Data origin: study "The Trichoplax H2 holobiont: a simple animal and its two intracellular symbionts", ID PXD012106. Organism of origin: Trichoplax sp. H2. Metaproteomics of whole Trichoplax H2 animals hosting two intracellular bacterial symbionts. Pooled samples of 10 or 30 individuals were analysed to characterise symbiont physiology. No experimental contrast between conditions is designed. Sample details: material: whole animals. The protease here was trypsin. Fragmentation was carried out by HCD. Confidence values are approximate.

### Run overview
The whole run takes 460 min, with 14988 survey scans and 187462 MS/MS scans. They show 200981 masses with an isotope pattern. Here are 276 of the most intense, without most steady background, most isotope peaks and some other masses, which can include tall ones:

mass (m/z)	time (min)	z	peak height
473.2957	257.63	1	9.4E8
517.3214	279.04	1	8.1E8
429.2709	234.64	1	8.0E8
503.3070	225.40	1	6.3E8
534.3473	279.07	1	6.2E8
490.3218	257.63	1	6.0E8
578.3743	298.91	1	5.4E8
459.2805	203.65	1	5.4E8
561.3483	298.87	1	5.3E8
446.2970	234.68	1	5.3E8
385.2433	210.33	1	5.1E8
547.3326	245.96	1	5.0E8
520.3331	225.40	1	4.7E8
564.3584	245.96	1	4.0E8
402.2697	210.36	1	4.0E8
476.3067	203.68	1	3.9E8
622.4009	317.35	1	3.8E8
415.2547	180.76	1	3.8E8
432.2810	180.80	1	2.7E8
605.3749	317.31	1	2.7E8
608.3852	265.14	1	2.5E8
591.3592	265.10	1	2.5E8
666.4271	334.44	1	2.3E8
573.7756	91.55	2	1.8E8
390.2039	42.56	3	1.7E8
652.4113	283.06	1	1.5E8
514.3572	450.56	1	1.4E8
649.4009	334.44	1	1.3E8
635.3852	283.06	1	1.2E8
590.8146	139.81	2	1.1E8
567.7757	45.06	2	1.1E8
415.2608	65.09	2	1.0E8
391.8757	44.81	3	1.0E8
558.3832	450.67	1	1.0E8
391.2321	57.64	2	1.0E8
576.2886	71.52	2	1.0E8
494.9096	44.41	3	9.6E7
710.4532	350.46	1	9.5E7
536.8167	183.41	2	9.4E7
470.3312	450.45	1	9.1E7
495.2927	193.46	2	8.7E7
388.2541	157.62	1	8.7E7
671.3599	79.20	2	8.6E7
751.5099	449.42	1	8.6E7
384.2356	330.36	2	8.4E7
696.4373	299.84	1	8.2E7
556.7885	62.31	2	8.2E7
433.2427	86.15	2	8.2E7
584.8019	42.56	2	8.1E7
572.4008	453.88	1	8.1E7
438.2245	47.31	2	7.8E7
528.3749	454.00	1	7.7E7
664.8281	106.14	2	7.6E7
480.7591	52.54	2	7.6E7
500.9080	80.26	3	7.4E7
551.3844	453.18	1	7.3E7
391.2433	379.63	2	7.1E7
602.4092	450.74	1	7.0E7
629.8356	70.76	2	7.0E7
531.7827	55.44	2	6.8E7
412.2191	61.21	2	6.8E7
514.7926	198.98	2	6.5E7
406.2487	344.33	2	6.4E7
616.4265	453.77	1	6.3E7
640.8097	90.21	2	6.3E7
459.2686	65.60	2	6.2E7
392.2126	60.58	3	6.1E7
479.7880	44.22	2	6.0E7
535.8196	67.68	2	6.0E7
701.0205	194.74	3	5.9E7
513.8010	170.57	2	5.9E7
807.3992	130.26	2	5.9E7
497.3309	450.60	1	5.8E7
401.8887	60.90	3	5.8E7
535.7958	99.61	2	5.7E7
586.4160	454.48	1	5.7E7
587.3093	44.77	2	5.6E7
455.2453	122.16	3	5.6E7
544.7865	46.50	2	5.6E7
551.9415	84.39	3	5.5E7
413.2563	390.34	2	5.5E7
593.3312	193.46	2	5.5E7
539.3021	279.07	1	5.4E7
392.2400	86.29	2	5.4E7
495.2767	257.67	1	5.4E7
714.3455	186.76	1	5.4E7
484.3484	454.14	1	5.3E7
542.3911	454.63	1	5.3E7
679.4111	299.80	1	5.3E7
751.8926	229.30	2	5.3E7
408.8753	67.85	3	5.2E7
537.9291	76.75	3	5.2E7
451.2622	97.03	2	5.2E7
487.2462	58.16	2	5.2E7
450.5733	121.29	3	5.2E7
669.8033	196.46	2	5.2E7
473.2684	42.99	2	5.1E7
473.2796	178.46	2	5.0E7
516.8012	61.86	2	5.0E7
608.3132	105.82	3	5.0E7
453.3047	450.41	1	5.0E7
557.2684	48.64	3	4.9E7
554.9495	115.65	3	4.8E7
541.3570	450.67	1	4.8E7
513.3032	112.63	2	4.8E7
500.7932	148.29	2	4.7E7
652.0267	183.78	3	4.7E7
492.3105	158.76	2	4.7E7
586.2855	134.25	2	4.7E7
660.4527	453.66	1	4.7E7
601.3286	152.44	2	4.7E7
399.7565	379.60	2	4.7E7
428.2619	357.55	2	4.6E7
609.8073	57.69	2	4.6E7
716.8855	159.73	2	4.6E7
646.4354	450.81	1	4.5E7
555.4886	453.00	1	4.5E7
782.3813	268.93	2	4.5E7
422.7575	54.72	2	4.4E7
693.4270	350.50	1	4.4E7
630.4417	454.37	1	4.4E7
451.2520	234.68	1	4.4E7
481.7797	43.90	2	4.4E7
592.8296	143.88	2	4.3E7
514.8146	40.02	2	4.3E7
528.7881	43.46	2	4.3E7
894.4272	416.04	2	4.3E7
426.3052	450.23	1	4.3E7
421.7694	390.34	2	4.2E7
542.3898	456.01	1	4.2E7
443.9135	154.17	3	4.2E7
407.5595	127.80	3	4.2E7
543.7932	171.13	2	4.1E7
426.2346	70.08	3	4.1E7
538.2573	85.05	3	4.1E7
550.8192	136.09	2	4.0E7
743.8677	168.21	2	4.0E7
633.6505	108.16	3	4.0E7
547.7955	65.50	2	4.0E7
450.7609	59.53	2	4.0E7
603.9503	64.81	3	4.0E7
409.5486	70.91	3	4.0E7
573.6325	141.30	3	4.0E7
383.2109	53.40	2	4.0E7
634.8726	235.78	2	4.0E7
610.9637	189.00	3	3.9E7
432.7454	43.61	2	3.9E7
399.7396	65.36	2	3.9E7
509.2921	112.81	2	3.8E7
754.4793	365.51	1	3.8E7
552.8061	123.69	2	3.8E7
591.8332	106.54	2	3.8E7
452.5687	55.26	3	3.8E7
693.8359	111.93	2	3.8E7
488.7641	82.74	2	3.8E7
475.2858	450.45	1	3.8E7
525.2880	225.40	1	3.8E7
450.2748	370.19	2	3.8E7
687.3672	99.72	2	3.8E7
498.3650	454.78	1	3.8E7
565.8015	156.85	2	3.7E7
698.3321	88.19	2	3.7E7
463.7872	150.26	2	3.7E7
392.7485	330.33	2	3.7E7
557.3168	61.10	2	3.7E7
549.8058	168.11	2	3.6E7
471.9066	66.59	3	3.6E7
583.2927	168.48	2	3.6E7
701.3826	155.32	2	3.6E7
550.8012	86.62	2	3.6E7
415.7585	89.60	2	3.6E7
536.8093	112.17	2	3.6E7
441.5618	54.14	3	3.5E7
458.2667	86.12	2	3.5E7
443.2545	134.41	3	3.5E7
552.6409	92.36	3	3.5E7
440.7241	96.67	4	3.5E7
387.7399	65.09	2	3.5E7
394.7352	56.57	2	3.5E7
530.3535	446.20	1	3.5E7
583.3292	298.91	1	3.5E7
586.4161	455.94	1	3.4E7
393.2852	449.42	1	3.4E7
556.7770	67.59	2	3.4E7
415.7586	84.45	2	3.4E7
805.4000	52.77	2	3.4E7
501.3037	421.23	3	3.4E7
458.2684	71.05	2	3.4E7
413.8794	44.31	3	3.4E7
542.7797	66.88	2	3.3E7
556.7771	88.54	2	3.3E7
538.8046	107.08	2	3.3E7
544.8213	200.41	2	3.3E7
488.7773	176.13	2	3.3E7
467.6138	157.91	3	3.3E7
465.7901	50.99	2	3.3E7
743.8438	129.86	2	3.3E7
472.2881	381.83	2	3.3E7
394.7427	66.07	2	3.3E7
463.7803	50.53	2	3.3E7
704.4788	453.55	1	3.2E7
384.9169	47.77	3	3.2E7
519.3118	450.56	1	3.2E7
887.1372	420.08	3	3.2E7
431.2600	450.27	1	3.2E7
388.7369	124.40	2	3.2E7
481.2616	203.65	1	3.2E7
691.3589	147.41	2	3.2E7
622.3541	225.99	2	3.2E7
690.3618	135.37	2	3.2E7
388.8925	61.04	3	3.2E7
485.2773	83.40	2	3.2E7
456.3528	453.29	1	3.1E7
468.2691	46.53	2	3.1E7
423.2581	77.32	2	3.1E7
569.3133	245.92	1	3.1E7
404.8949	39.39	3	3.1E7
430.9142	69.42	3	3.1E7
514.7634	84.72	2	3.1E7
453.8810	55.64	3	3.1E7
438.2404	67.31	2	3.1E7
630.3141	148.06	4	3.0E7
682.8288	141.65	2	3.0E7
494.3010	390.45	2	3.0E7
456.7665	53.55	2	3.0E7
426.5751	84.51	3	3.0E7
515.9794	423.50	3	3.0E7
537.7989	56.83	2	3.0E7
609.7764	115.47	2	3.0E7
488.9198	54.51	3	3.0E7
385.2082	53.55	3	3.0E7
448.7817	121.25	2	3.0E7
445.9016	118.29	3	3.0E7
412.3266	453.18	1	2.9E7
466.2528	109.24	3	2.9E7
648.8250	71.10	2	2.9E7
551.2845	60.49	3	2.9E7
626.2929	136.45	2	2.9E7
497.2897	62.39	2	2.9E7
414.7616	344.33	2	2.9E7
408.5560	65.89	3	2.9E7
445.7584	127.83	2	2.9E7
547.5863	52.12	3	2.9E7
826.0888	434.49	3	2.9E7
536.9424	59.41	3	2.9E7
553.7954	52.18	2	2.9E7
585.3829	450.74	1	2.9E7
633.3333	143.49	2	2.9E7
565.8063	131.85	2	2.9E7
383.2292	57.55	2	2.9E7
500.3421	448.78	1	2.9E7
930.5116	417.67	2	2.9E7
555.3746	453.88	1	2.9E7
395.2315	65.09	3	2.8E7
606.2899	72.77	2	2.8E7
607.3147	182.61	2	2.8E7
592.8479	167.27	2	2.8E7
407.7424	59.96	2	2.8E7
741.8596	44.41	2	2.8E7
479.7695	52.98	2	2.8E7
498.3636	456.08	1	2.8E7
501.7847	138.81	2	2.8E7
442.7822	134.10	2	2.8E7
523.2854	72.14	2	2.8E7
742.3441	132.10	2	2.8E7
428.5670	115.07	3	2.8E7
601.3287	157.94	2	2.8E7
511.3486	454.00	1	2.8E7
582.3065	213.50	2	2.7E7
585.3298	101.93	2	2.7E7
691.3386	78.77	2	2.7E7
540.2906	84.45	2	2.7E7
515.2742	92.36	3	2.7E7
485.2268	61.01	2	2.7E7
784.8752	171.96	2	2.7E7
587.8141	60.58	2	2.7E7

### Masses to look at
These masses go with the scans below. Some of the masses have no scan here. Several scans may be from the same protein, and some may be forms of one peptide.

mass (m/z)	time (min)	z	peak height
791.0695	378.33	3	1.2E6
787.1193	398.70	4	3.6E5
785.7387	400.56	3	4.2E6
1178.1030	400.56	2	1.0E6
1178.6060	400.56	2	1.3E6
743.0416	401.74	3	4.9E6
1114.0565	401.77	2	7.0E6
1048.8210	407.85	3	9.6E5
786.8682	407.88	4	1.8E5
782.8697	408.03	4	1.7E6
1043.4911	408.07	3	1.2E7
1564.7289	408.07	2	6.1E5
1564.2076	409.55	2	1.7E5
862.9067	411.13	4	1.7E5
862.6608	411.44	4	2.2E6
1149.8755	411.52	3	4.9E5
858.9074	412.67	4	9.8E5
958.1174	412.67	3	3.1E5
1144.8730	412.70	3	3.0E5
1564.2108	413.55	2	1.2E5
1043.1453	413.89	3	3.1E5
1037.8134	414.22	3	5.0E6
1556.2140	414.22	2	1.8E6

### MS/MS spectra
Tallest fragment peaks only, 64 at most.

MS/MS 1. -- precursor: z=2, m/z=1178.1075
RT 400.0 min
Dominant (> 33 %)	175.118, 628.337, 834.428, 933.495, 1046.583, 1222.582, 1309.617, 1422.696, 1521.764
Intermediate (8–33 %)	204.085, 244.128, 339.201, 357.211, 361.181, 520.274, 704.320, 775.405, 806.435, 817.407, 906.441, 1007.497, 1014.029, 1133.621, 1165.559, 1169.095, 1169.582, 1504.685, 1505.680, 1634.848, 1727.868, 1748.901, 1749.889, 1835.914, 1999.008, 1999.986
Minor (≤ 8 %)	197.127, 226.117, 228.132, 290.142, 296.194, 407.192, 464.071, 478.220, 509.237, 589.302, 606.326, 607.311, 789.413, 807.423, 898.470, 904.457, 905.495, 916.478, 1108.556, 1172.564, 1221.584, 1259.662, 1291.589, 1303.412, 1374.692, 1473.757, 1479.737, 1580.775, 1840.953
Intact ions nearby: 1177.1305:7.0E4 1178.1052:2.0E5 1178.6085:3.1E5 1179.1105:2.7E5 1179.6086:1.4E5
Candidate: KDLYSNIVLSGGTTMFPGIADR, confident
What each peak is:
175.118  y1
226.117  b2-H2O
228.132  internal NI
244.128  b2
290.142  y2
339.201  b3-H2O
357.211  b3
361.181  y3
520.274  b4
589.302  b5-H2O
607.311  b5
628.337  y6
704.320  b6-NH3
775.405  y7
806.435  a7
817.407  b7-NH3
834.428  b7
904.457  b17-NH3^2+
906.441  y8
916.478  b8-NH3
933.495  b8
1007.497  y9
1046.583  b9
1108.556  y10
1133.621  b10
1165.559  y11
1169.095  p-H2O^2+
1169.582  p-NH3^2+
1222.582  y12
1291.589  y13-H2O
1309.617  y13
1422.696  y14
1521.764  y15
1580.775  b15
1634.848  y16
1727.868  b16
1748.901  y17
1835.914  y18
1999.008  y19

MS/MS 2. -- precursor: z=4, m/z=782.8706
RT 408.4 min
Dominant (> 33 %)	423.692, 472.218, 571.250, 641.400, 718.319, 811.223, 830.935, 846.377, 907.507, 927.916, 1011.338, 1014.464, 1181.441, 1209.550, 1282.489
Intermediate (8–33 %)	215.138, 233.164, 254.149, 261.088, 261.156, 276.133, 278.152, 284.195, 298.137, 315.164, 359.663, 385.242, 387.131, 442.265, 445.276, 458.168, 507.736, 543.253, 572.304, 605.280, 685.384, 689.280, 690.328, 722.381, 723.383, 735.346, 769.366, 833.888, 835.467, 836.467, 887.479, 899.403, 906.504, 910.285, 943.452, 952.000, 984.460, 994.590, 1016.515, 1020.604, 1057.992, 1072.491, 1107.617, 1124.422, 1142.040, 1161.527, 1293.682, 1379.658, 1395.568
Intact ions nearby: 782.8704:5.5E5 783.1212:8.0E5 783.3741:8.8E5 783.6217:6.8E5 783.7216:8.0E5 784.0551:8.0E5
Candidate: C[Carbamidomethyl]PEALFQPAFLGMESAGIHETTYNSVMK, probable
What each peak is:
278.152  y2
298.137  internal PEA
387.131  b3
458.168  b4
543.253  a5
571.250  b5
605.280  y10^2+
690.328  y12^2+
718.319  b6
769.366  y14^2+
833.888  y15^2+
846.377  b7
899.403  y16^2+
927.916  y17^2+
943.452  y8
984.460  y18^2+
1014.464  b9
1057.992  y19^2+
1072.491  y9
1142.040  y21^2+
1161.527  b10
1209.550  y10
1379.658  y12

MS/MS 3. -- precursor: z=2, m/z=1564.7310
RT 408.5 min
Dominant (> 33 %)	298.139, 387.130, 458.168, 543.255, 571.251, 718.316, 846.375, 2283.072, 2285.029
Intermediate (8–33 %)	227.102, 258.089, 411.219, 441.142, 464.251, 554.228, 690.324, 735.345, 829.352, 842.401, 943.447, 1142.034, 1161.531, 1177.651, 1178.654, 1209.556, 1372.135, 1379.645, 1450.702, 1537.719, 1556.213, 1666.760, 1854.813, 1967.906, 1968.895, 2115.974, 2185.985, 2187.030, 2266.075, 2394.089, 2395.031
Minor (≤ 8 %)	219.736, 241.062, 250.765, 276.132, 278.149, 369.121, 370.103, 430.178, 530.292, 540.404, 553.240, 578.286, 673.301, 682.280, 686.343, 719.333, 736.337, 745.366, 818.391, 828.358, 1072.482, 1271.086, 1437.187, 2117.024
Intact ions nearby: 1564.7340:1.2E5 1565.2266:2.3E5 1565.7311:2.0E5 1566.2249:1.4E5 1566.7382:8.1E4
The same neutral mass as scan 2, at another charge and at about the same time. Shared peaks include scan 2's b7, b10, y2, y8, y9, y10, y12 and y21^2+.
Candidate: C[Carbamidomethyl]PEALFQPAFLGMESAGIHETTYNSVMK, confident
What each peak is:
227.102  internal PE
258.089  b2
276.132  internal FQ
278.149  y2
298.139  internal PEA
369.121  b3-H2O
387.130  b3
411.219  internal PEAL
458.168  b4
464.251  y4
543.255  a5
553.240  b5-H2O
571.251  b5
578.286  y5
686.343  internal PEALFQ
690.324  a6
718.316  b6
828.358  b7-H2O
829.352  b7-NH3
842.401  y7
846.375  b7
943.447  y8
1072.482  y9
1142.034  y21^2+
1161.531  b10
1209.556  y10
1271.086  y23-NH3^2+
1379.645  y12
1450.702  y13
1537.719  y14
1556.213  p-NH3^2+
1666.760  y15
1854.813  y17
1967.906  y18
1968.895  y18 isotope
2185.985  b20
2283.072  y21
2394.089  y22-NH3

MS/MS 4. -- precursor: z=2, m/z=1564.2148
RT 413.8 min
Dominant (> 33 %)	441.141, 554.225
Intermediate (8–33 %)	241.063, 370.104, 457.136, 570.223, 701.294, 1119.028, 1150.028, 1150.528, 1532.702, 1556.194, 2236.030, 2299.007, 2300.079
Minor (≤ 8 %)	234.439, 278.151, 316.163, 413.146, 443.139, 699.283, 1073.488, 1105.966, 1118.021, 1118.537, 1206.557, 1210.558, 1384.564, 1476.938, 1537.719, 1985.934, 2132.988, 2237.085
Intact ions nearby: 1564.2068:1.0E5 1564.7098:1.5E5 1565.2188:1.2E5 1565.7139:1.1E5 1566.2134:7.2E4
Candidate: C[Pyro-carbamidomethyl]PEALFQPAFLGM[Oxidation]ESAGIHETTYNSVMK, possible
What each peak is:
241.063  b2
278.151  y2
316.163  internal PAF
370.104  b3
413.146  a4
441.141  b4
554.225  b5
701.294  b6
1150.028  y21^2+
1150.528  y21^2+ isotope
1537.719  y14

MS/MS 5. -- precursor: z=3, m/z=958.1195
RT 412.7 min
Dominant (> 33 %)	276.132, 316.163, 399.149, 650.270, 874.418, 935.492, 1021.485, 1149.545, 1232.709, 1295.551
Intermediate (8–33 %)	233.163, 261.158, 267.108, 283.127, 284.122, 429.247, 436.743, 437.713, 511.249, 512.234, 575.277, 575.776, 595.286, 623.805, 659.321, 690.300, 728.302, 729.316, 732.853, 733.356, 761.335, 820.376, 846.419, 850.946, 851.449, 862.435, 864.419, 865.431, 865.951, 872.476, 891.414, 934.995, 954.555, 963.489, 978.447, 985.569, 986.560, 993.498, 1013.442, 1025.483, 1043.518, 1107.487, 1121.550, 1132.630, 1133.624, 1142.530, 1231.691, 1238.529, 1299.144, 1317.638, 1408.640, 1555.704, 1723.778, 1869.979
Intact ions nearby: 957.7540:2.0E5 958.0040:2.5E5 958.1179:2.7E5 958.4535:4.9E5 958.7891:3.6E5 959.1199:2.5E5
Candidate: FRC[Carbamidomethyl]PEALFQPAFLGMESAGIHETTY, confident
What each peak is:
233.163  internal LF-CO
261.158  internal LF
267.108  internal HE
276.132  internal FQ
283.127  y2
316.163  internal PAF
429.247  internal PAFL
437.713  b7^2+
511.249  b8^2+
575.277  b9^2+
575.776  b9^2+ isotope
623.805  b10^2+
650.270  y5
659.321  b11^2+
690.300  b5
732.853  b12^2+
733.356  b12^2+ isotope
761.335  b6
820.376  y7
846.419  a7
874.418  b7
891.414  y8
978.447  y9
993.498  a8
1021.485  b8
1107.487  y10
1121.550  a9
1149.545  b9
1238.529  y11
1295.551  y12
1317.638  b11
1408.640  y13
1555.704  y14
1723.778  y16

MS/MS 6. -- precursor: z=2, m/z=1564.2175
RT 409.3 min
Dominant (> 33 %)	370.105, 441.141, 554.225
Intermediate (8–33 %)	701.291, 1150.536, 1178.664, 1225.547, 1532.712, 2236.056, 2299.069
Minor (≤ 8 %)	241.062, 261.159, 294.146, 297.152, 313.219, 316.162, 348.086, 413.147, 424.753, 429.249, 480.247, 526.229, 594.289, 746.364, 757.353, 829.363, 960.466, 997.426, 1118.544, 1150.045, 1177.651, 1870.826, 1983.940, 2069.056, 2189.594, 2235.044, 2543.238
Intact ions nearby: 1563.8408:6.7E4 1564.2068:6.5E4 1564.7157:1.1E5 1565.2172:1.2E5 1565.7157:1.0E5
Candidate: C[Pyro-carbamidomethyl]PEALFQPAFLGMESAGIHETTYNSVM[Oxidation]K, likely
What each peak is:
241.062  b2
261.159  internal LF
294.146  y2
297.152  internal QPA
316.162  internal PAF
370.105  b3
413.147  a4
429.249  internal PAFL
441.141  b4
480.247  y4
526.229  a5
554.225  b5
594.289  y5
701.291  b6
757.353  y6
829.363  b7
997.426  b9
1150.045  y21^2+
1225.547  y10
1870.826  y17
2299.069  y21

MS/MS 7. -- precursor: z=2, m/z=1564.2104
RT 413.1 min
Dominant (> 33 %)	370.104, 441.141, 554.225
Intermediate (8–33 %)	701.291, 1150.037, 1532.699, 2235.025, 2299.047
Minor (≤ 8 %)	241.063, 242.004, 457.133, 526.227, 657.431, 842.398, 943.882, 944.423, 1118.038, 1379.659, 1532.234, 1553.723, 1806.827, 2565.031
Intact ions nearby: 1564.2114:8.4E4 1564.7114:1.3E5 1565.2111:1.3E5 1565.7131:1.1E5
Candidate: C[Pyro-carbamidomethyl]PEALFQPAFLGM[Oxidation]ESAGIHETTYNSVMK, unlikely; or C[Pyro-carbamidomethyl]PEALFQPAFLGMESAGIHETTYNSVM[Oxidation]K, unlikely
Positional isomers that this scan does not fully resolve.
What each peak is (top candidate):
241.063  b2
370.104  b3
441.141  b4
526.227  a5
554.225  b5
701.291  b6
842.398  y7
1118.038  y21-CH4SO^2+
1150.037  y21^2+
1379.659  y12
1806.827  y17-CH4SO
2299.047  y21

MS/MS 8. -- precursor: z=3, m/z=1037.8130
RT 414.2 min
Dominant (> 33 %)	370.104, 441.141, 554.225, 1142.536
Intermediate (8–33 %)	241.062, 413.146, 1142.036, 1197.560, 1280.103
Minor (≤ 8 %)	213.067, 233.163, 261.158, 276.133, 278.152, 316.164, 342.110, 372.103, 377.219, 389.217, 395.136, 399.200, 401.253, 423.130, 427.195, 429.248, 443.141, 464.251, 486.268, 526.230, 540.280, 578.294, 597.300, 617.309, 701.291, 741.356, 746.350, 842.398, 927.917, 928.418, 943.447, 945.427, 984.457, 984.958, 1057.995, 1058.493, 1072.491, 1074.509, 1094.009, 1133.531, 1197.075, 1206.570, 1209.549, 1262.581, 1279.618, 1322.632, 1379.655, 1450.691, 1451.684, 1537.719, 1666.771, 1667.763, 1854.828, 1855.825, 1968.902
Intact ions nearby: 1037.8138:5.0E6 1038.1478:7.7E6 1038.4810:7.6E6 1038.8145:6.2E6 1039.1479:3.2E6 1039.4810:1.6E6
Relative to scan 3, the neutral mass is about 17.03 Da lighter. Recurring here: that scan's y9, y10, y12, y13, y14, y15, y17 and y21^2+. Moved by the same mass: that scan's b2 to 241.062, b3 to 370.104, b4 to 441.141, b5 to 554.225, b6 to 701.291.
Candidate: C[Pyro-carbamidomethyl]PEALFQPAFLGMESAGIHETTYNSVMK, likely
What each peak is:
213.067  a2
233.163  internal LF-CO
241.062  b2
261.158  internal LF
276.133  internal FQ
278.152  y2
316.164  internal PAF
342.110  a3
370.104  b3
377.219  y3
389.217  internal LFQ
413.146  a4
423.130  b4-H2O
429.248  internal PAFL
441.141  b4
464.251  y4
486.268  internal LFQP
526.230  a5
554.225  b5
578.294  y5
617.309  internal PAFLGM
701.291  b6
741.356  y6
842.398  y7
927.917  y17^2+
928.418  y17^2+ isotope
943.447  y8
984.457  y18^2+
984.958  y18^2+ isotope
1057.995  y19^2+
1058.493  y19^2+ isotope
1072.491  y9
1133.531  y21-NH3^2+
1142.036  y21^2+
1142.536  y21^2+ isotope
1197.560  y22-NH3^2+
1209.549  y10
1322.632  y11
1379.655  y12
1450.691  y13
1451.684  y13 isotope
1537.719  y14
1666.771  y15
1667.763  y15 isotope
1854.828  y17
1855.825  y17 isotope

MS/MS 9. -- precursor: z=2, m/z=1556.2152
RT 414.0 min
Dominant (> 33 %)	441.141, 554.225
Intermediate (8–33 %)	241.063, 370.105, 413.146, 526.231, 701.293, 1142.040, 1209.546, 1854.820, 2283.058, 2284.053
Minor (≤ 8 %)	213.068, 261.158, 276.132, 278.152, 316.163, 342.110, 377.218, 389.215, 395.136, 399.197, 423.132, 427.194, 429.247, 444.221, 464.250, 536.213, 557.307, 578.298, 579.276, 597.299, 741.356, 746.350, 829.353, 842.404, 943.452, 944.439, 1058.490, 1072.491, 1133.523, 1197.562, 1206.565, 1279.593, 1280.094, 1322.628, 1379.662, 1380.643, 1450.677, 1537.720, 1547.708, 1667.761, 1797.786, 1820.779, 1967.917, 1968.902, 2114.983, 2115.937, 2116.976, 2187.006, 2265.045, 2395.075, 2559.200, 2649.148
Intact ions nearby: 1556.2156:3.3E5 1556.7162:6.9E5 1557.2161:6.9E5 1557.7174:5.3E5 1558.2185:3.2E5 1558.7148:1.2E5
Compared with scan 3, the neutral mass is about 17.03 Da lighter. Shared peaks include scan 3's y10, y12, y13, y14, y17, y18, y21 and y21^2+. Shifted by that mass: scan 3's b2 to 241.063, b3 to 370.105, b4 to 441.141, b5 to 554.225, b6 to 701.293.
Candidate: C[Pyro-carbamidomethyl]PEALFQPAFLGMESAGIHETTYNSVMK, likely
What each peak is:
213.068  a2
241.063  b2
261.158  internal LF
276.132  internal FQ
278.152  y2
316.163  internal PAF
342.110  a3
370.105  b3
377.218  y3
389.215  internal LFQ
413.146  a4
423.132  b4-H2O
429.247  internal PAFL
441.141  b4
444.221  internal FQPA
464.250  y4
526.231  a5
536.213  b5-H2O
554.225  b5
578.298  y5
701.293  b6
741.356  y6
829.353  b7
842.404  y7
943.452  y8
1072.491  y9
1133.523  y21-NH3^2+
1142.040  y21^2+
1197.562  y22-NH3^2+
1209.546  y10
1279.593  y23^2+
1280.094  y23^2+ isotope
1322.628  y11
1379.662  y12
1450.677  y13
1537.720  y14
1547.708  p-NH3^2+
1797.786  y16
1854.820  y17
1967.917  y18
2114.983  y19
2265.045  y21-H2O
2283.058  y21
2284.053  y21 isotope

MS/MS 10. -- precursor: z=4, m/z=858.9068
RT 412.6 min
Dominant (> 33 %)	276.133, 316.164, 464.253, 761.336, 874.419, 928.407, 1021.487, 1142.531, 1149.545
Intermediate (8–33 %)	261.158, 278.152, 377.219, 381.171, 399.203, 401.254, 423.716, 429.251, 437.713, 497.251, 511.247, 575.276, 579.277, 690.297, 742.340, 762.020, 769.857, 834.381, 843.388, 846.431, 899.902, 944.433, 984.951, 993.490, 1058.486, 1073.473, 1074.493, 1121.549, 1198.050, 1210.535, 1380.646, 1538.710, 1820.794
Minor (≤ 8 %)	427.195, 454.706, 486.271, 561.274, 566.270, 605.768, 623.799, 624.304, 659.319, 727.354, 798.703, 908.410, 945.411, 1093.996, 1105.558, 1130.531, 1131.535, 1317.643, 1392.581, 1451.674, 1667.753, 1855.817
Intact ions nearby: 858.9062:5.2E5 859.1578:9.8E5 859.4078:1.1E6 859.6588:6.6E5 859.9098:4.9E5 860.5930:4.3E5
Relative to scan 5, the neutral mass is about 560.26 Da heavier. The two peak together, so the shorter may have broken off the longer in the ion source. Shared peaks include that scan's b7^2+, b8, b8^2+, b9, b9^2+, b10^2+, b11 and b11^2+. Moved by the same mass: that scan's y2 to 843.388 (y7 here), y5 to 1210.535 (y10 here), y7 to 1380.646 (y12 here), y8 to 1451.674 (y13 here), y9 to 1538.710 (y14 here).
Candidate: FRC[Carbamidomethyl]PEALFQPAFLGMESAGIHETTYN[Deamidated]SVMK, confident
What each peak is:
261.158  internal LF
276.133  internal FQ
278.152  y2
316.164  internal PAF
377.219  y3
381.171  b6^2+
437.713  b7^2+
464.253  y4
486.271  internal LFQP
511.247  b8^2+
561.274  y5-H2O
566.270  b9-H2O^2+
575.276  b9^2+
579.277  y5
605.768  y10^2+
623.799  b10^2+
624.304  b10^2+ isotope
659.319  b11^2+
690.297  b5
742.340  y6
761.336  b6
762.020  y21^3+
769.857  y14^2+
834.381  y15^2+
843.388  y7
874.419  b7
899.902  y16^2+
928.407  y17^2+
944.433  y8
984.951  y18^2+
993.490  a8
1021.487  b8
1058.486  y19^2+
1073.473  y9
1093.996  y20^2+
1121.549  a9
1131.535  b9-H2O
1142.531  y21^2+
1149.545  b9
1198.050  y22-NH3^2+
1210.535  y10
1317.643  b11
1380.646  y12
1451.674  y13
1538.710  y14
1667.753  y15
1855.817  y17

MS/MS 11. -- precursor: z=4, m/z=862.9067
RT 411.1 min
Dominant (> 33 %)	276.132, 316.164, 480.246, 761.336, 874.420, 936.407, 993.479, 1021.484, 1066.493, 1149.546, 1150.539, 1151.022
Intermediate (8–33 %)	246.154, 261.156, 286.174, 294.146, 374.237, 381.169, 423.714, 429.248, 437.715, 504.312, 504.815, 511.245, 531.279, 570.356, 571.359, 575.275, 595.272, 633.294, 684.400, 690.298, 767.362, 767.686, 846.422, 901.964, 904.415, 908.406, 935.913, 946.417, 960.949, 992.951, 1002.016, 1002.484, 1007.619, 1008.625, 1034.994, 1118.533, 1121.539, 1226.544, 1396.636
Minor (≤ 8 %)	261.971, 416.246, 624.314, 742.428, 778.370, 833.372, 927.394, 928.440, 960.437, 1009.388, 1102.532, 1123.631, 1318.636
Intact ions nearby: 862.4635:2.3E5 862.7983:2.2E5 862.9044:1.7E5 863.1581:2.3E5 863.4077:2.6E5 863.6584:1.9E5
Against scan 10, this peptide measures about 16.00 Da heavier. The peaks in common include that scan's b6, b6^2+, b7, b7^2+, b8, b8^2+, b9 and b9^2+. Moved by the same mass: scan 10's y2 to 294.146, y4 to 480.246, y5 to 595.272, y8 to 960.437, y10 to 1226.544.
Candidate: FRC[Carbamidomethyl]PEALFQPAFLGMESAGIHETTYN[Deamidated]SVM[Oxidation]K, probable
What each peak is:
276.132  internal FQ
294.146  y2
316.164  internal PAF
381.169  b6^2+
416.246  y4-CH4SO
429.248  internal PAFL
437.715  b7^2+
480.246  y4
511.245  b8^2+
531.279  y5-CH4SO
575.275  b9^2+
595.272  y5
690.298  b5
761.336  b6
767.362  y21^3+
833.372  y15-H2O^2+
846.422  a7
874.420  b7
927.394  y17-H2O^2+
936.407  y17^2+
960.437  y8
960.949  y18-CH4SO^2+
992.951  y18^2+
1021.484  b8
1066.493  y19^2+
1118.533  y21-CH4SO^2+
1149.546  b9
1150.539  y21^2+
1226.544  y10
1396.636  y12

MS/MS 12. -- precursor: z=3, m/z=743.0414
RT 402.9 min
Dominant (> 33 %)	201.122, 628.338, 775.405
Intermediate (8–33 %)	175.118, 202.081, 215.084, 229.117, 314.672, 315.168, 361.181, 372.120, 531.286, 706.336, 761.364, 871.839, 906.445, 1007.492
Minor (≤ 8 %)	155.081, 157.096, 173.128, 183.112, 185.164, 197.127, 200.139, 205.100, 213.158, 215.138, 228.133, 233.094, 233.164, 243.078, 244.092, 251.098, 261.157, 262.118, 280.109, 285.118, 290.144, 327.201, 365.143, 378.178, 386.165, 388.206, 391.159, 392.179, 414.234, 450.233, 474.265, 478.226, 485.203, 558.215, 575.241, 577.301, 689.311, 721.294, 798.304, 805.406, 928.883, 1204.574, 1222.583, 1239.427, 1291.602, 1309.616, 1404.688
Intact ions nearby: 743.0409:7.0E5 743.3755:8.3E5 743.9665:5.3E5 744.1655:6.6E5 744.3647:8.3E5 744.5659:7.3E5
Compared with scan 1, this peptide measures about 128.10 Da lighter. The peaks in common include scan 1's y2, y3, y6, y7, y8, y9, y12 and y13. Shifted by that mass: scan 1's b3 to 229.117 (b2 here), b4 to 392.179 (b3 here), b7 to 706.336 (b6 here), b8 to 805.406 (b7 here).
Candidate: DLYSNIVLSGGTTMFPGIADR, confident
What each peak is:
155.081  internal PG
175.118  y1
185.164  internal IV-CO
200.139  internal NI-CO
201.122  a2
202.081  internal SN
205.100  internal TM-CO
213.158  internal IV
215.084  internal TM-H2O
228.133  internal NI
229.117  b2
233.094  internal TM
290.144  y2
314.672  y6^2+
327.201  internal NIV
361.181  y3
365.143  internal YSN
388.206  y7^2+
392.179  b3
414.234  internal SNIV
474.265  y4
478.226  internal LYSN
531.286  y5
575.241  b5-H2O
628.338  y6
689.311  b6-NH3
706.336  b6
775.405  y7
805.406  b7
906.445  y8
1007.492  y9
1204.574  y12-H2O
1222.583  y12
1291.602  y13-H2O
1309.616  y13
1404.688  y14-H2O

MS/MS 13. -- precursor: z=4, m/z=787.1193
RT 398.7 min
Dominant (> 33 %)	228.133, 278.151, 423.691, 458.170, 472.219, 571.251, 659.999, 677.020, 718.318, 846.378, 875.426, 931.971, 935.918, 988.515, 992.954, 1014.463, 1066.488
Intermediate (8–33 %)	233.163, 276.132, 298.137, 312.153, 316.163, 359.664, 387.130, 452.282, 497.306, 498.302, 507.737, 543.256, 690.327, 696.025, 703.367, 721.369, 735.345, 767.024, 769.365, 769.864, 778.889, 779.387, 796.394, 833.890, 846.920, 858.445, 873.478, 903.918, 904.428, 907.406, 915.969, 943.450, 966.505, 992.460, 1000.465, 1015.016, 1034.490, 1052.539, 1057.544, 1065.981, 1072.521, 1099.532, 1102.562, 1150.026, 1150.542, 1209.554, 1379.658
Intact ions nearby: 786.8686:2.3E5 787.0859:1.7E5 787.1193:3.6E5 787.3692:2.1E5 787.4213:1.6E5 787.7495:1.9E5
Candidate: C[Carbamidomethyl]PEALFQPAFLGM[Oxidation]ESAGIHETTYNSVMK selected as M+1, confident
What each peak is:
278.151  y2
298.137  internal PEA
316.163  internal PAF
387.130  b3
458.170  b4
472.219  y8^2+
543.256  a5
571.251  b5
690.327  y12^2+
718.318  b6
767.024  y21^3+
769.365  y14^2+
769.864  y14^2+ isotope
833.890  y15^2+
846.378  b7
903.918  y17-CH4SO^2+
904.428  y17-CH4SO^2+ isotope
907.406  y16^2+
935.918  y17^2+
943.450  y8
992.460  y18^2+
992.954  y18^2+ isotope
1014.463  b9
1065.981  y19^2+
1066.488  y19^2+ isotope
1150.026  y21^2+
1209.554  y10
1379.658  y12

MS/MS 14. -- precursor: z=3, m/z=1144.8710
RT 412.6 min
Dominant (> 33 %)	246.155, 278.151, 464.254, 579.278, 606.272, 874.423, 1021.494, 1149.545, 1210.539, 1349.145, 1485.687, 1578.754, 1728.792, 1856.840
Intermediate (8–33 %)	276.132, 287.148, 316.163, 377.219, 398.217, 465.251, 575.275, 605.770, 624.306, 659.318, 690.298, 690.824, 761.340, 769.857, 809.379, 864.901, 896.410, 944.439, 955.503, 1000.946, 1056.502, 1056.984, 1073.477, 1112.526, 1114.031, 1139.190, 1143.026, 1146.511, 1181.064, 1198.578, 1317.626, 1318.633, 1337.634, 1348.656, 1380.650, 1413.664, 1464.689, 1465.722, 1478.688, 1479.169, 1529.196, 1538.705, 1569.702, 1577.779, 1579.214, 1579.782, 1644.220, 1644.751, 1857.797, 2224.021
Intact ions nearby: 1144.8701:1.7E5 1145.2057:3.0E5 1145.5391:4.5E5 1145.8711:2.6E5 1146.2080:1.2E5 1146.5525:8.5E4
Same neutral mass as scan 10, in a different charge state and at about the same time. Shared peaks include that scan's y5, y8, y9, y10, y10^2+, y12, y14 and y14^2+.
Candidate: FRC[Carbamidomethyl]PEALFQPAFLGMESAGIHETTYN[Deamidated]SVMK, confident
What each peak is:
276.132  internal FQ
278.151  y2
287.148  b2-NH3
316.163  internal PAF
377.219  y3
464.254  y4
575.275  b9^2+
579.278  y5
605.770  y10^2+
606.272  y10^2+ isotope
659.318  b11^2+
690.298  b5
690.824  y12^2+
761.340  b6
769.857  y14^2+
809.379  b14-NH3^2+
874.423  b7
944.439  y8
1021.494  b8
1073.477  y9
1139.190  p-NH3^3+
1149.545  b9
1210.539  y10
1317.626  b11
1337.634  b24-NH3^2+
1380.650  y12
1464.689  b12
1538.705  y14
1569.702  b28-NH3^2+
1577.779  b13

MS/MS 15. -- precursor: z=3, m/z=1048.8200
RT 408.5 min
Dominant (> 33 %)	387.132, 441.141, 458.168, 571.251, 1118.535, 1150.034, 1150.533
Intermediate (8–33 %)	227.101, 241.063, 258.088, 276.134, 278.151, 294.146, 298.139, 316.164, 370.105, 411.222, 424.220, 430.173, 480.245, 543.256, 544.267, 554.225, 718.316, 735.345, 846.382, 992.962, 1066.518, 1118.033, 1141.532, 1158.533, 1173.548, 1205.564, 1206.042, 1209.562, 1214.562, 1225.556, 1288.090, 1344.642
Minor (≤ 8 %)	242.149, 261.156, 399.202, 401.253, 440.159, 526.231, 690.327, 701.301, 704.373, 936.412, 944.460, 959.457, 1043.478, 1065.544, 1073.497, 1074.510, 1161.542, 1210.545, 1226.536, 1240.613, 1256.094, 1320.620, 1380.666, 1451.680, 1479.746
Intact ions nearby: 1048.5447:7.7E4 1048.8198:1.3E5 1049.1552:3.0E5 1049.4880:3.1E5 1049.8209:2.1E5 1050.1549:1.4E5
Relative to scan 2, the neutral mass is about 15.98 Da heavier. Shared peaks include scan 2's b3, b4, b5, b6, b7 and b10. Shifted by that mass, divided by the ion's charge: that scan's y8 to 959.457, y10 to 1225.556, y21^2+ to 1150.034.
Candidate: C[Carbamidomethyl]PEALFQPAFLGMESAGIHETTYNSVM[Oxidation]K, probable
What each peak is:
242.149  internal AGI
258.088  b2
276.134  y2-H2O
294.146  y2
298.139  internal PEA
316.164  internal PAF
387.132  b3
411.222  internal PEAL
430.173  a4
440.159  b4-H2O
458.168  b4
480.245  y4
543.256  a5
571.251  b5
690.327  a6
718.316  b6
846.382  b7
959.457  y8
1118.033  y21-CH4SO^2+
1118.535  y21-CH4SO^2+ isotope
1141.532  y21-NH3^2+
1150.034  y21^2+
1150.533  y21^2+ isotope
1161.542  b10
1205.564  y22-NH3^2+
1225.556  y10
1320.620  y11-H2O

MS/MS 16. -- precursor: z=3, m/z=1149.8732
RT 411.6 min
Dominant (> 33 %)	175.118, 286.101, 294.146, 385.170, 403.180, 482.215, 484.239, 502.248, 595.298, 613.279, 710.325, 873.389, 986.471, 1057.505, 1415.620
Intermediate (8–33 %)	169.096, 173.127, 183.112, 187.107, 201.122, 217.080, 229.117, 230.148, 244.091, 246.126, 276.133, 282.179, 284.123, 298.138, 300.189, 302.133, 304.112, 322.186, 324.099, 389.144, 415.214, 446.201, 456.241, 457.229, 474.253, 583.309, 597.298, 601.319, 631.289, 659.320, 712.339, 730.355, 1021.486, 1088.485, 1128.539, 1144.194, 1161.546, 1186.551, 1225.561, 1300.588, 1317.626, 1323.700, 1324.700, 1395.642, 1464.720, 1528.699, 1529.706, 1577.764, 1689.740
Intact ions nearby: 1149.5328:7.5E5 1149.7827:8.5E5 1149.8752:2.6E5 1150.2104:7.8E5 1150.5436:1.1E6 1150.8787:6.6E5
Relative to scan 11, the neutral mass is about 1.00 Da lighter. The peaks in common include that scan's b8 and y2. Moved by the same mass: scan 11's y10 to 1225.561, y12 to 1395.642.
Candidate: FRC[Carbamidomethyl]PEALFQPAFLGMESAGIHETTYNSVM[Oxidation]K, probable
What each peak is:
230.148  y2-CH4SO
294.146  y2
446.201  b3-H2O
502.248  b8-H2O^2+
613.279  y10^2+
659.320  b11^2+
1021.486  b8
1088.485  y9
1128.539  p-CH4SO^3+
1144.194  p-NH3^3+
1161.546  y10-CH4SO
1225.561  y10
1300.588  b11-NH3
1317.626  b11
1395.642  y12
1464.720  b12
1577.764  b13

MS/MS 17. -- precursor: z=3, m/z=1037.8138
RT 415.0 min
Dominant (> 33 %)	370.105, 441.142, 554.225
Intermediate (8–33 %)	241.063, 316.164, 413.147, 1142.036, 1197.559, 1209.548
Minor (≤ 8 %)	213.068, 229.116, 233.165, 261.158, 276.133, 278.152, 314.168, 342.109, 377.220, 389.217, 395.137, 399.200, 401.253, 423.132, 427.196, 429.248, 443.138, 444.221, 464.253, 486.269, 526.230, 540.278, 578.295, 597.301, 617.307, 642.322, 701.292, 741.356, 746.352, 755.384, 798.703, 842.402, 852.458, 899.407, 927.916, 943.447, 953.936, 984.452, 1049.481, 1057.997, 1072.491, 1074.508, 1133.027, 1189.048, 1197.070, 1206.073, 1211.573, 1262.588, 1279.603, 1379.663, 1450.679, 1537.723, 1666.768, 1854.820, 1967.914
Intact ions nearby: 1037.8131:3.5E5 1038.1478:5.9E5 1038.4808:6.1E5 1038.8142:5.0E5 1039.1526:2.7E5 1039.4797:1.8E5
Compared with scan 3, the neutral mass is about 17.03 Da lighter. Recurring here: that scan's y10, y12, y13, y14, y15, y17, y18 and y21^2+. Moved by the same mass: scan 3's b2 to 241.063, b3 to 370.105, b4 to 441.142, b5 to 554.225, b6 to 701.292.
Candidate: C[Pyro-carbamidomethyl]PEALFQPAFLGMESAGIHETTYNSVMK, likely
What each peak is:
213.068  a2
233.165  internal LF-CO
241.063  b2
261.158  internal LF
276.133  internal FQ
278.152  y2
314.168  internal EAL
316.164  internal PAF
342.109  a3
370.105  b3
377.220  y3
389.217  internal LFQ
413.147  a4
423.132  b4-H2O
429.248  internal PAFL
441.142  b4
444.221  internal FQPA
464.253  y4
486.269  internal LFQP
526.230  a5
554.225  b5
578.295  y5
617.307  internal PAFLGM
701.292  b6
741.356  y6
842.402  y7
899.407  y16^2+
927.916  y17^2+
943.447  y8
984.452  y18^2+
1049.481  y19-NH3^2+
1057.997  y19^2+
1072.491  y9
1133.027  y21-H2O^2+
1142.036  y21^2+
1197.070  y22-H2O^2+
1197.559  y22-NH3^2+
1206.073  y22^2+
1209.548  y10
1279.603  y23^2+
1379.663  y12
1450.679  y13
1537.723  y14
1666.768  y15
1854.820  y17
1967.914  y18

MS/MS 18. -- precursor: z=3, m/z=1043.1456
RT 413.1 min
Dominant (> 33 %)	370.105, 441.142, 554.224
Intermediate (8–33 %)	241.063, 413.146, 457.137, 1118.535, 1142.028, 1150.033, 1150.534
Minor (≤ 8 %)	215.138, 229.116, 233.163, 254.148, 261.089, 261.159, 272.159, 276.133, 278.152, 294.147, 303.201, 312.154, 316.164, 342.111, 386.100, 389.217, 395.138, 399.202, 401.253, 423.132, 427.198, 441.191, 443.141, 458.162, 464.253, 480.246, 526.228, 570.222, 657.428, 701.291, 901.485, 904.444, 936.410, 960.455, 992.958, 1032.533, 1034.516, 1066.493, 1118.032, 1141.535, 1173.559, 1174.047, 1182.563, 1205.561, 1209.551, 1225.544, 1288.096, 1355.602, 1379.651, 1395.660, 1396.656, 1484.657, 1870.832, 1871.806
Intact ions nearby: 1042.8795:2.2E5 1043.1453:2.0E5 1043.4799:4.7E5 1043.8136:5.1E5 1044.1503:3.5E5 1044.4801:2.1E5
Candidate: C[Pyro-carbamidomethyl]PEALFQPAFLGMESAGIHETTYNSVM[Oxidation]K, unlikely
What each peak is:
233.163  internal LF-CO
241.063  b2
261.089  internal ME
261.159  internal LF
276.133  internal FQ
294.147  y2
316.164  internal PAF
342.111  a3
370.105  b3
389.217  internal LFQ
413.146  a4
423.132  b4-H2O
441.142  b4
480.246  y4
526.228  a5
554.224  b5
701.291  b6
1118.032  y21-CH4SO^2+
1118.535  y21-CH4SO^2+ isotope
1150.033  y21^2+
1150.534  y21^2+ isotope
1225.544  y10
1379.651  y25^2+
1395.660  y12
1396.656  y12 isotope
1870.832  y17

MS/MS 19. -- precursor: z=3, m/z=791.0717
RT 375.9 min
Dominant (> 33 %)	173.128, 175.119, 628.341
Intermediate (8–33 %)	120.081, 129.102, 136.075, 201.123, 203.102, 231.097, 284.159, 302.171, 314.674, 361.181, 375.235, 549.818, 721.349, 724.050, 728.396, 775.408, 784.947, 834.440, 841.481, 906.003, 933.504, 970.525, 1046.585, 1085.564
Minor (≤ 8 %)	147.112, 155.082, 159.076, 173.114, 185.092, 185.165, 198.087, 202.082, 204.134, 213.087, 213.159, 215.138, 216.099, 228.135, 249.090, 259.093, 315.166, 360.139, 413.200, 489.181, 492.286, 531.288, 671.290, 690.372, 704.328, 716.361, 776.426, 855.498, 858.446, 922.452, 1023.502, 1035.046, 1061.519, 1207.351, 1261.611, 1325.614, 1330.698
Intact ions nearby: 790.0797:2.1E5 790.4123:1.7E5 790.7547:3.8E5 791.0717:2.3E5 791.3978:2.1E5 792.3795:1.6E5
Compared with scan 1, this peptide measures about 15.99 Da heavier. Shared peaks include scan 1's b7, b8, b9, y1, y3, y6 and y7. Moved by the same mass: that scan's y8 to 922.452, y9 to 1023.502, y13 to 1325.614.
Candidate: KDLYSNIVLSGGTTM[Oxidation]FPGIADR, confident
What each peak is:
120.081  immonium F
136.075  immonium Y
175.119  y1
198.087  internal GGT-H2O
202.082  internal SGG
216.099  internal GGT
314.674  y6^2+
315.166  internal SNI
361.181  y3
531.288  y5
628.341  y6
704.328  b6-NH3
721.349  b6
775.408  y7
834.440  b7
858.446  y8-CH4SO
922.452  y8
933.504  b8
1023.502  y9
1046.585  b9
1261.611  y13-CH4SO
1325.614  y13
1330.698  b13-H2O

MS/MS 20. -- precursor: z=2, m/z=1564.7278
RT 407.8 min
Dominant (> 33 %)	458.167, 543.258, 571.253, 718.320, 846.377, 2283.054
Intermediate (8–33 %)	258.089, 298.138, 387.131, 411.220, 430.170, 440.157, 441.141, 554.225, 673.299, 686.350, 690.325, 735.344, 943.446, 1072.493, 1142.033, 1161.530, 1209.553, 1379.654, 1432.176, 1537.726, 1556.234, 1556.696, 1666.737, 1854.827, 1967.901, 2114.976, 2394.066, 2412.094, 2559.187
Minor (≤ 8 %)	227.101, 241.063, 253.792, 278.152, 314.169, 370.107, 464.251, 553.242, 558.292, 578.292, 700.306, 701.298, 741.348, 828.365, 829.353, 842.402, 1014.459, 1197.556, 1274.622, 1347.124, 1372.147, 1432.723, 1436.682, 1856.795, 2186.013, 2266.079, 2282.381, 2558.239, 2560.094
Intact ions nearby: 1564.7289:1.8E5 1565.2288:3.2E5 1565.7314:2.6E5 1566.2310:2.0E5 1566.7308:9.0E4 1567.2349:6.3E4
Same precursor as scan 3. Recurring here: scan 3's y9, y10, y12, y14, y17, y18, y21 and y21^2+.
Candidate: C[Carbamidomethyl]PEALFQPAFLGMESAGIHETTYNSVMK, confident
What each peak is:
227.101  internal PE
258.089  b2
278.152  y2
298.138  internal PEA
314.169  internal EAL
387.131  b3
411.220  internal PEAL
430.170  a4
440.157  b4-H2O
458.167  b4
464.251  y4
543.258  a5
553.242  b5-H2O
558.292  internal PEALF
571.253  b5
578.292  y5
686.350  internal PEALFQ
690.325  a6
700.306  b6-H2O
718.320  b6
741.348  y6
828.365  b7-H2O
829.353  b7-NH3
842.402  y7
846.377  b7
1014.459  b9
1072.493  y9
1142.033  y21^2+
1161.530  b10
1197.556  y22-NH3^2+
1209.553  y10
1274.622  b11
1379.654  y12
1537.726  y14
1854.827  y17
1967.901  y18
2114.976  y19
2186.013  b20
2283.054  y21
2394.066  y22-NH3

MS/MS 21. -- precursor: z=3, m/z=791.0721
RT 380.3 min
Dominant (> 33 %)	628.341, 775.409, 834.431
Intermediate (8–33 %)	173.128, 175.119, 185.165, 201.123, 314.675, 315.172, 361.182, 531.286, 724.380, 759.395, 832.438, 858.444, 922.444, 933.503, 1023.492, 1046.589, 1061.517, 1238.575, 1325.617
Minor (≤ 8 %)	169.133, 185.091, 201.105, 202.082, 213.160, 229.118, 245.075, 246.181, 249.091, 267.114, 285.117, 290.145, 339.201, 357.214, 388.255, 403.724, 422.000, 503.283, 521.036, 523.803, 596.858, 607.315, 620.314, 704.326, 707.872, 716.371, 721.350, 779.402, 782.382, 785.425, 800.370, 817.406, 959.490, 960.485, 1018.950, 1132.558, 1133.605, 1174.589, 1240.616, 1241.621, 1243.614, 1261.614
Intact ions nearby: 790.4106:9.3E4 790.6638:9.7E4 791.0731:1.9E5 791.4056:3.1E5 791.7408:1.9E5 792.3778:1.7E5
Same precursor as scan 19, but 4 min later. The peaks in common include that scan's y3, y5, y6, y6^2+, y7, y8, y9 and y13.
Candidate: KDLYSNIVLSGGTTM[Oxidation]FPGIADR, confident
What each peak is:
173.128  internal LS-CO
175.119  y1
185.165  internal IV-CO
201.123  internal LS
202.082  internal SN
213.160  internal IV
229.118  internal DL
249.091  internal TM[Oxidation]
290.145  y2
314.675  y6^2+
339.201  b3-H2O
357.214  b3
361.182  y3
523.803  b9^2+
531.286  y5
607.315  b5
628.341  y6
704.326  b6-NH3
716.371  b14-H2O^2+
721.350  b6
775.409  y7
817.406  b7-NH3
834.431  b7
858.444  y8-CH4SO
922.444  y8
933.503  b8
959.490  y9-CH4SO
1023.492  y9
1046.589  b9
1174.589  y12-CH4SO
1238.575  y12
1261.614  y13-CH4SO
1325.617  y13

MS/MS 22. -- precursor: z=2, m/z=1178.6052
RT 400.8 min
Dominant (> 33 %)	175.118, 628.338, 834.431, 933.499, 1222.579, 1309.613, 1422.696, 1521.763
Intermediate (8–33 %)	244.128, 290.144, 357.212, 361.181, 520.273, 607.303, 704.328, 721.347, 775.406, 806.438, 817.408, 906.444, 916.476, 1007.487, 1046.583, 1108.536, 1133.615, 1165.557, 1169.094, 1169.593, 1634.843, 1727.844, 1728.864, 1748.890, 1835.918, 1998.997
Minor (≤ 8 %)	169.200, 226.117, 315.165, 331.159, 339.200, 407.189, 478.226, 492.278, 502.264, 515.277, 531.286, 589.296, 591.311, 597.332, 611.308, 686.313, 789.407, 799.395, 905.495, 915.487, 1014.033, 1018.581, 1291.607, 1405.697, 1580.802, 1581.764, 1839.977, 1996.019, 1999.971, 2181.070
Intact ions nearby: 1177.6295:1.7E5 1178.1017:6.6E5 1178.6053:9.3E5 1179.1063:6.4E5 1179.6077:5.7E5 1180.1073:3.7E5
Candidate: KDLYSNIVLSGGTTMFPGIADR selected as M+1, confident
What each peak is:
175.118  y1
226.117  b2-H2O
244.128  b2
290.144  y2
315.165  internal SNI
339.200  b3-H2O
357.212  b3
361.181  y3
478.226  internal LYSN
492.278  a4
502.264  b4-H2O
520.273  b4
531.286  y5
589.296  b5-H2O
607.303  b5
611.308  y6-NH3
628.338  y6
721.347  b6
775.406  y7
806.438  a7
817.408  b7-NH3
834.431  b7
906.444  y8
915.487  b8-H2O
916.476  b8-NH3
933.499  b8
1007.487  y9
1018.581  a9
1046.583  b9
1108.536  y10
1133.615  b10
1165.557  y11
1169.094  p-H2O^2+
1169.593  p-NH3^2+
1222.579  y12
1291.607  y13-H2O
1309.613  y13
1422.696  y14
1521.763  y15
1580.802  b15
1634.843  y16
1727.844  b16
1748.890  y17
1835.918  y18
1998.997  y19
2181.070  b21

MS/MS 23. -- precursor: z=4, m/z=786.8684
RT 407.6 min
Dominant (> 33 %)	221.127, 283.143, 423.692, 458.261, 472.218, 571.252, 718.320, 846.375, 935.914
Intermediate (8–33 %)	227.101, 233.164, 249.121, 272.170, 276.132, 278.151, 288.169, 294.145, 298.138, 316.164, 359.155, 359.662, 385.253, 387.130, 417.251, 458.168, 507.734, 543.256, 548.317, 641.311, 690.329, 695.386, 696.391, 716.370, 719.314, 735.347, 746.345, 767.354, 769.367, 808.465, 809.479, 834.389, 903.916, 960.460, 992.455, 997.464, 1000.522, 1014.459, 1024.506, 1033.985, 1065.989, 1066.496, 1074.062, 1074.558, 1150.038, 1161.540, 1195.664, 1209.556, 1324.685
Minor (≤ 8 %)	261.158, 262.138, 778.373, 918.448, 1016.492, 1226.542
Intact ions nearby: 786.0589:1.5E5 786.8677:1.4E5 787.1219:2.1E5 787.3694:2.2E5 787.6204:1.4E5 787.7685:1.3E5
The same neutral mass as scan 15, at another charge. A modification may sit on another residue here, which would move the fragments between the two sites. The peaks in common include that scan's b3, b4, b5, b6, b7, b10 and y21^2+.
Candidate: C[Carbamidomethyl]PEALFQPAFLGM[Oxidation]ESAGIHETTYNSVMK, probable
What each peak is:
278.151  y2
298.138  internal PEA
316.164  internal PAF
387.130  b3
458.168  b4
543.256  a5
571.252  b5
690.329  y12^2+
718.320  b6
769.367  y14^2+
846.375  b7
903.916  y17-CH4SO^2+
935.914  y17^2+
960.460  y18-CH4SO^2+
992.455  y18^2+
1014.459  b9
1033.985  y19-CH4SO^2+
1065.989  y19^2+
1066.496  y19^2+ isotope
1150.038  y21^2+
1161.540  b10
1209.556  y10

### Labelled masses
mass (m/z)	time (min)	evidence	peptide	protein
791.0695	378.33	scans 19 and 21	KDLYSNIVLSGGTTM[Oxidation]FPGIADR	actin
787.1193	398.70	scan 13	C[Carbamidomethyl]PEALFQPAFLGM[Oxidation]ESAGIHETTYNSVMK selected as M+1	actin
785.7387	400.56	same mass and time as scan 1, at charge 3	KDLYSNIVLSGGTTMFPGIADR	actin
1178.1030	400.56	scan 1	KDLYSNIVLSGGTTMFPGIADR	actin
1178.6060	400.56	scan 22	KDLYSNIVLSGGTTMFPGIADR selected as M+1	actin
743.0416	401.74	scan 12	DLYSNIVLSGGTTMFPGIADR	actin
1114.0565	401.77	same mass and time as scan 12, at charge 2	DLYSNIVLSGGTTMFPGIADR	actin
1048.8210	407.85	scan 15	C[Carbamidomethyl]PEALFQPAFLGMESAGIHETTYNSVM[Oxidation]K	actin
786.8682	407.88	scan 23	C[Carbamidomethyl]PEALFQPAFLGM[Oxidation]ESAGIHETTYNSVMK	actin
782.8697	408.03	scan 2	C[Carbamidomethyl]PEALFQPAFLGMESAGIHETTYNSVMK	actin
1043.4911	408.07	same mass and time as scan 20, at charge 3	C[Carbamidomethyl]PEALFQPAFLGMESAGIHETTYNSVMK	actin
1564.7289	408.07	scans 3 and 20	C[Carbamidomethyl]PEALFQPAFLGMESAGIHETTYNSVMK	actin
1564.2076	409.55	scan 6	C[Pyro-carbamidomethyl]PEALFQPAFLGMESAGIHETTYNSVM[Oxidation]K (uncertain)	actin, if the peptide is right
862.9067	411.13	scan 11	FRC[Carbamidomethyl]PEALFQPAFLGMESAGIHETTYN[Deamidated]SVM[Oxidation]K	actin
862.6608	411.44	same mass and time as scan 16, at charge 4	FRC[Carbamidomethyl]PEALFQPAFLGMESAGIHETTYNSVM[Oxidation]K	actin
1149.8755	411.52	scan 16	FRC[Carbamidomethyl]PEALFQPAFLGMESAGIHETTYNSVM[Oxidation]K	actin
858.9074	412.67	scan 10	FRC[Carbamidomethyl]PEALFQPAFLGMESAGIHETTYN[Deamidated]SVMK	actin
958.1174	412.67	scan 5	FRC[Carbamidomethyl]PEALFQPAFLGMESAGIHETTY	actin
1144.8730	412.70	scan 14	FRC[Carbamidomethyl]PEALFQPAFLGMESAGIHETTYN[Deamidated]SVMK	actin
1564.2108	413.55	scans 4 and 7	C[Pyro-carbamidomethyl]PEALFQPAFLGM[Oxidation]ESAGIHETTYNSVMK (only a guess)	actin, if the peptide is right
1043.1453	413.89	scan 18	C[Pyro-carbamidomethyl]PEALFQPAFLGMESAGIHETTYNSVM[Oxidation]K (only a guess)	actin, if the peptide is right
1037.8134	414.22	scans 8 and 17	C[Pyro-carbamidomethyl]PEALFQPAFLGMESAGIHETTYNSVMK (uncertain)	actin, if the peptide is right
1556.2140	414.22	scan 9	C[Pyro-carbamidomethyl]PEALFQPAFLGMESAGIHETTYNSVMK (uncertain)	actin, if the peptide is right

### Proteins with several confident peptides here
- Scans 1, 2, 3, 5, 10, 11, 12, 13, 14, 15, 16, 19, 20, 21, 22 and 23: 5 peptides of Actin (actin, Q7YTV5, Trichoplax adhaerens). These scans cover residues 256-285 and 292-313 of its 376 residues. Scans 4, 6, 7, 8, 9, 17 and 18 may belong here too.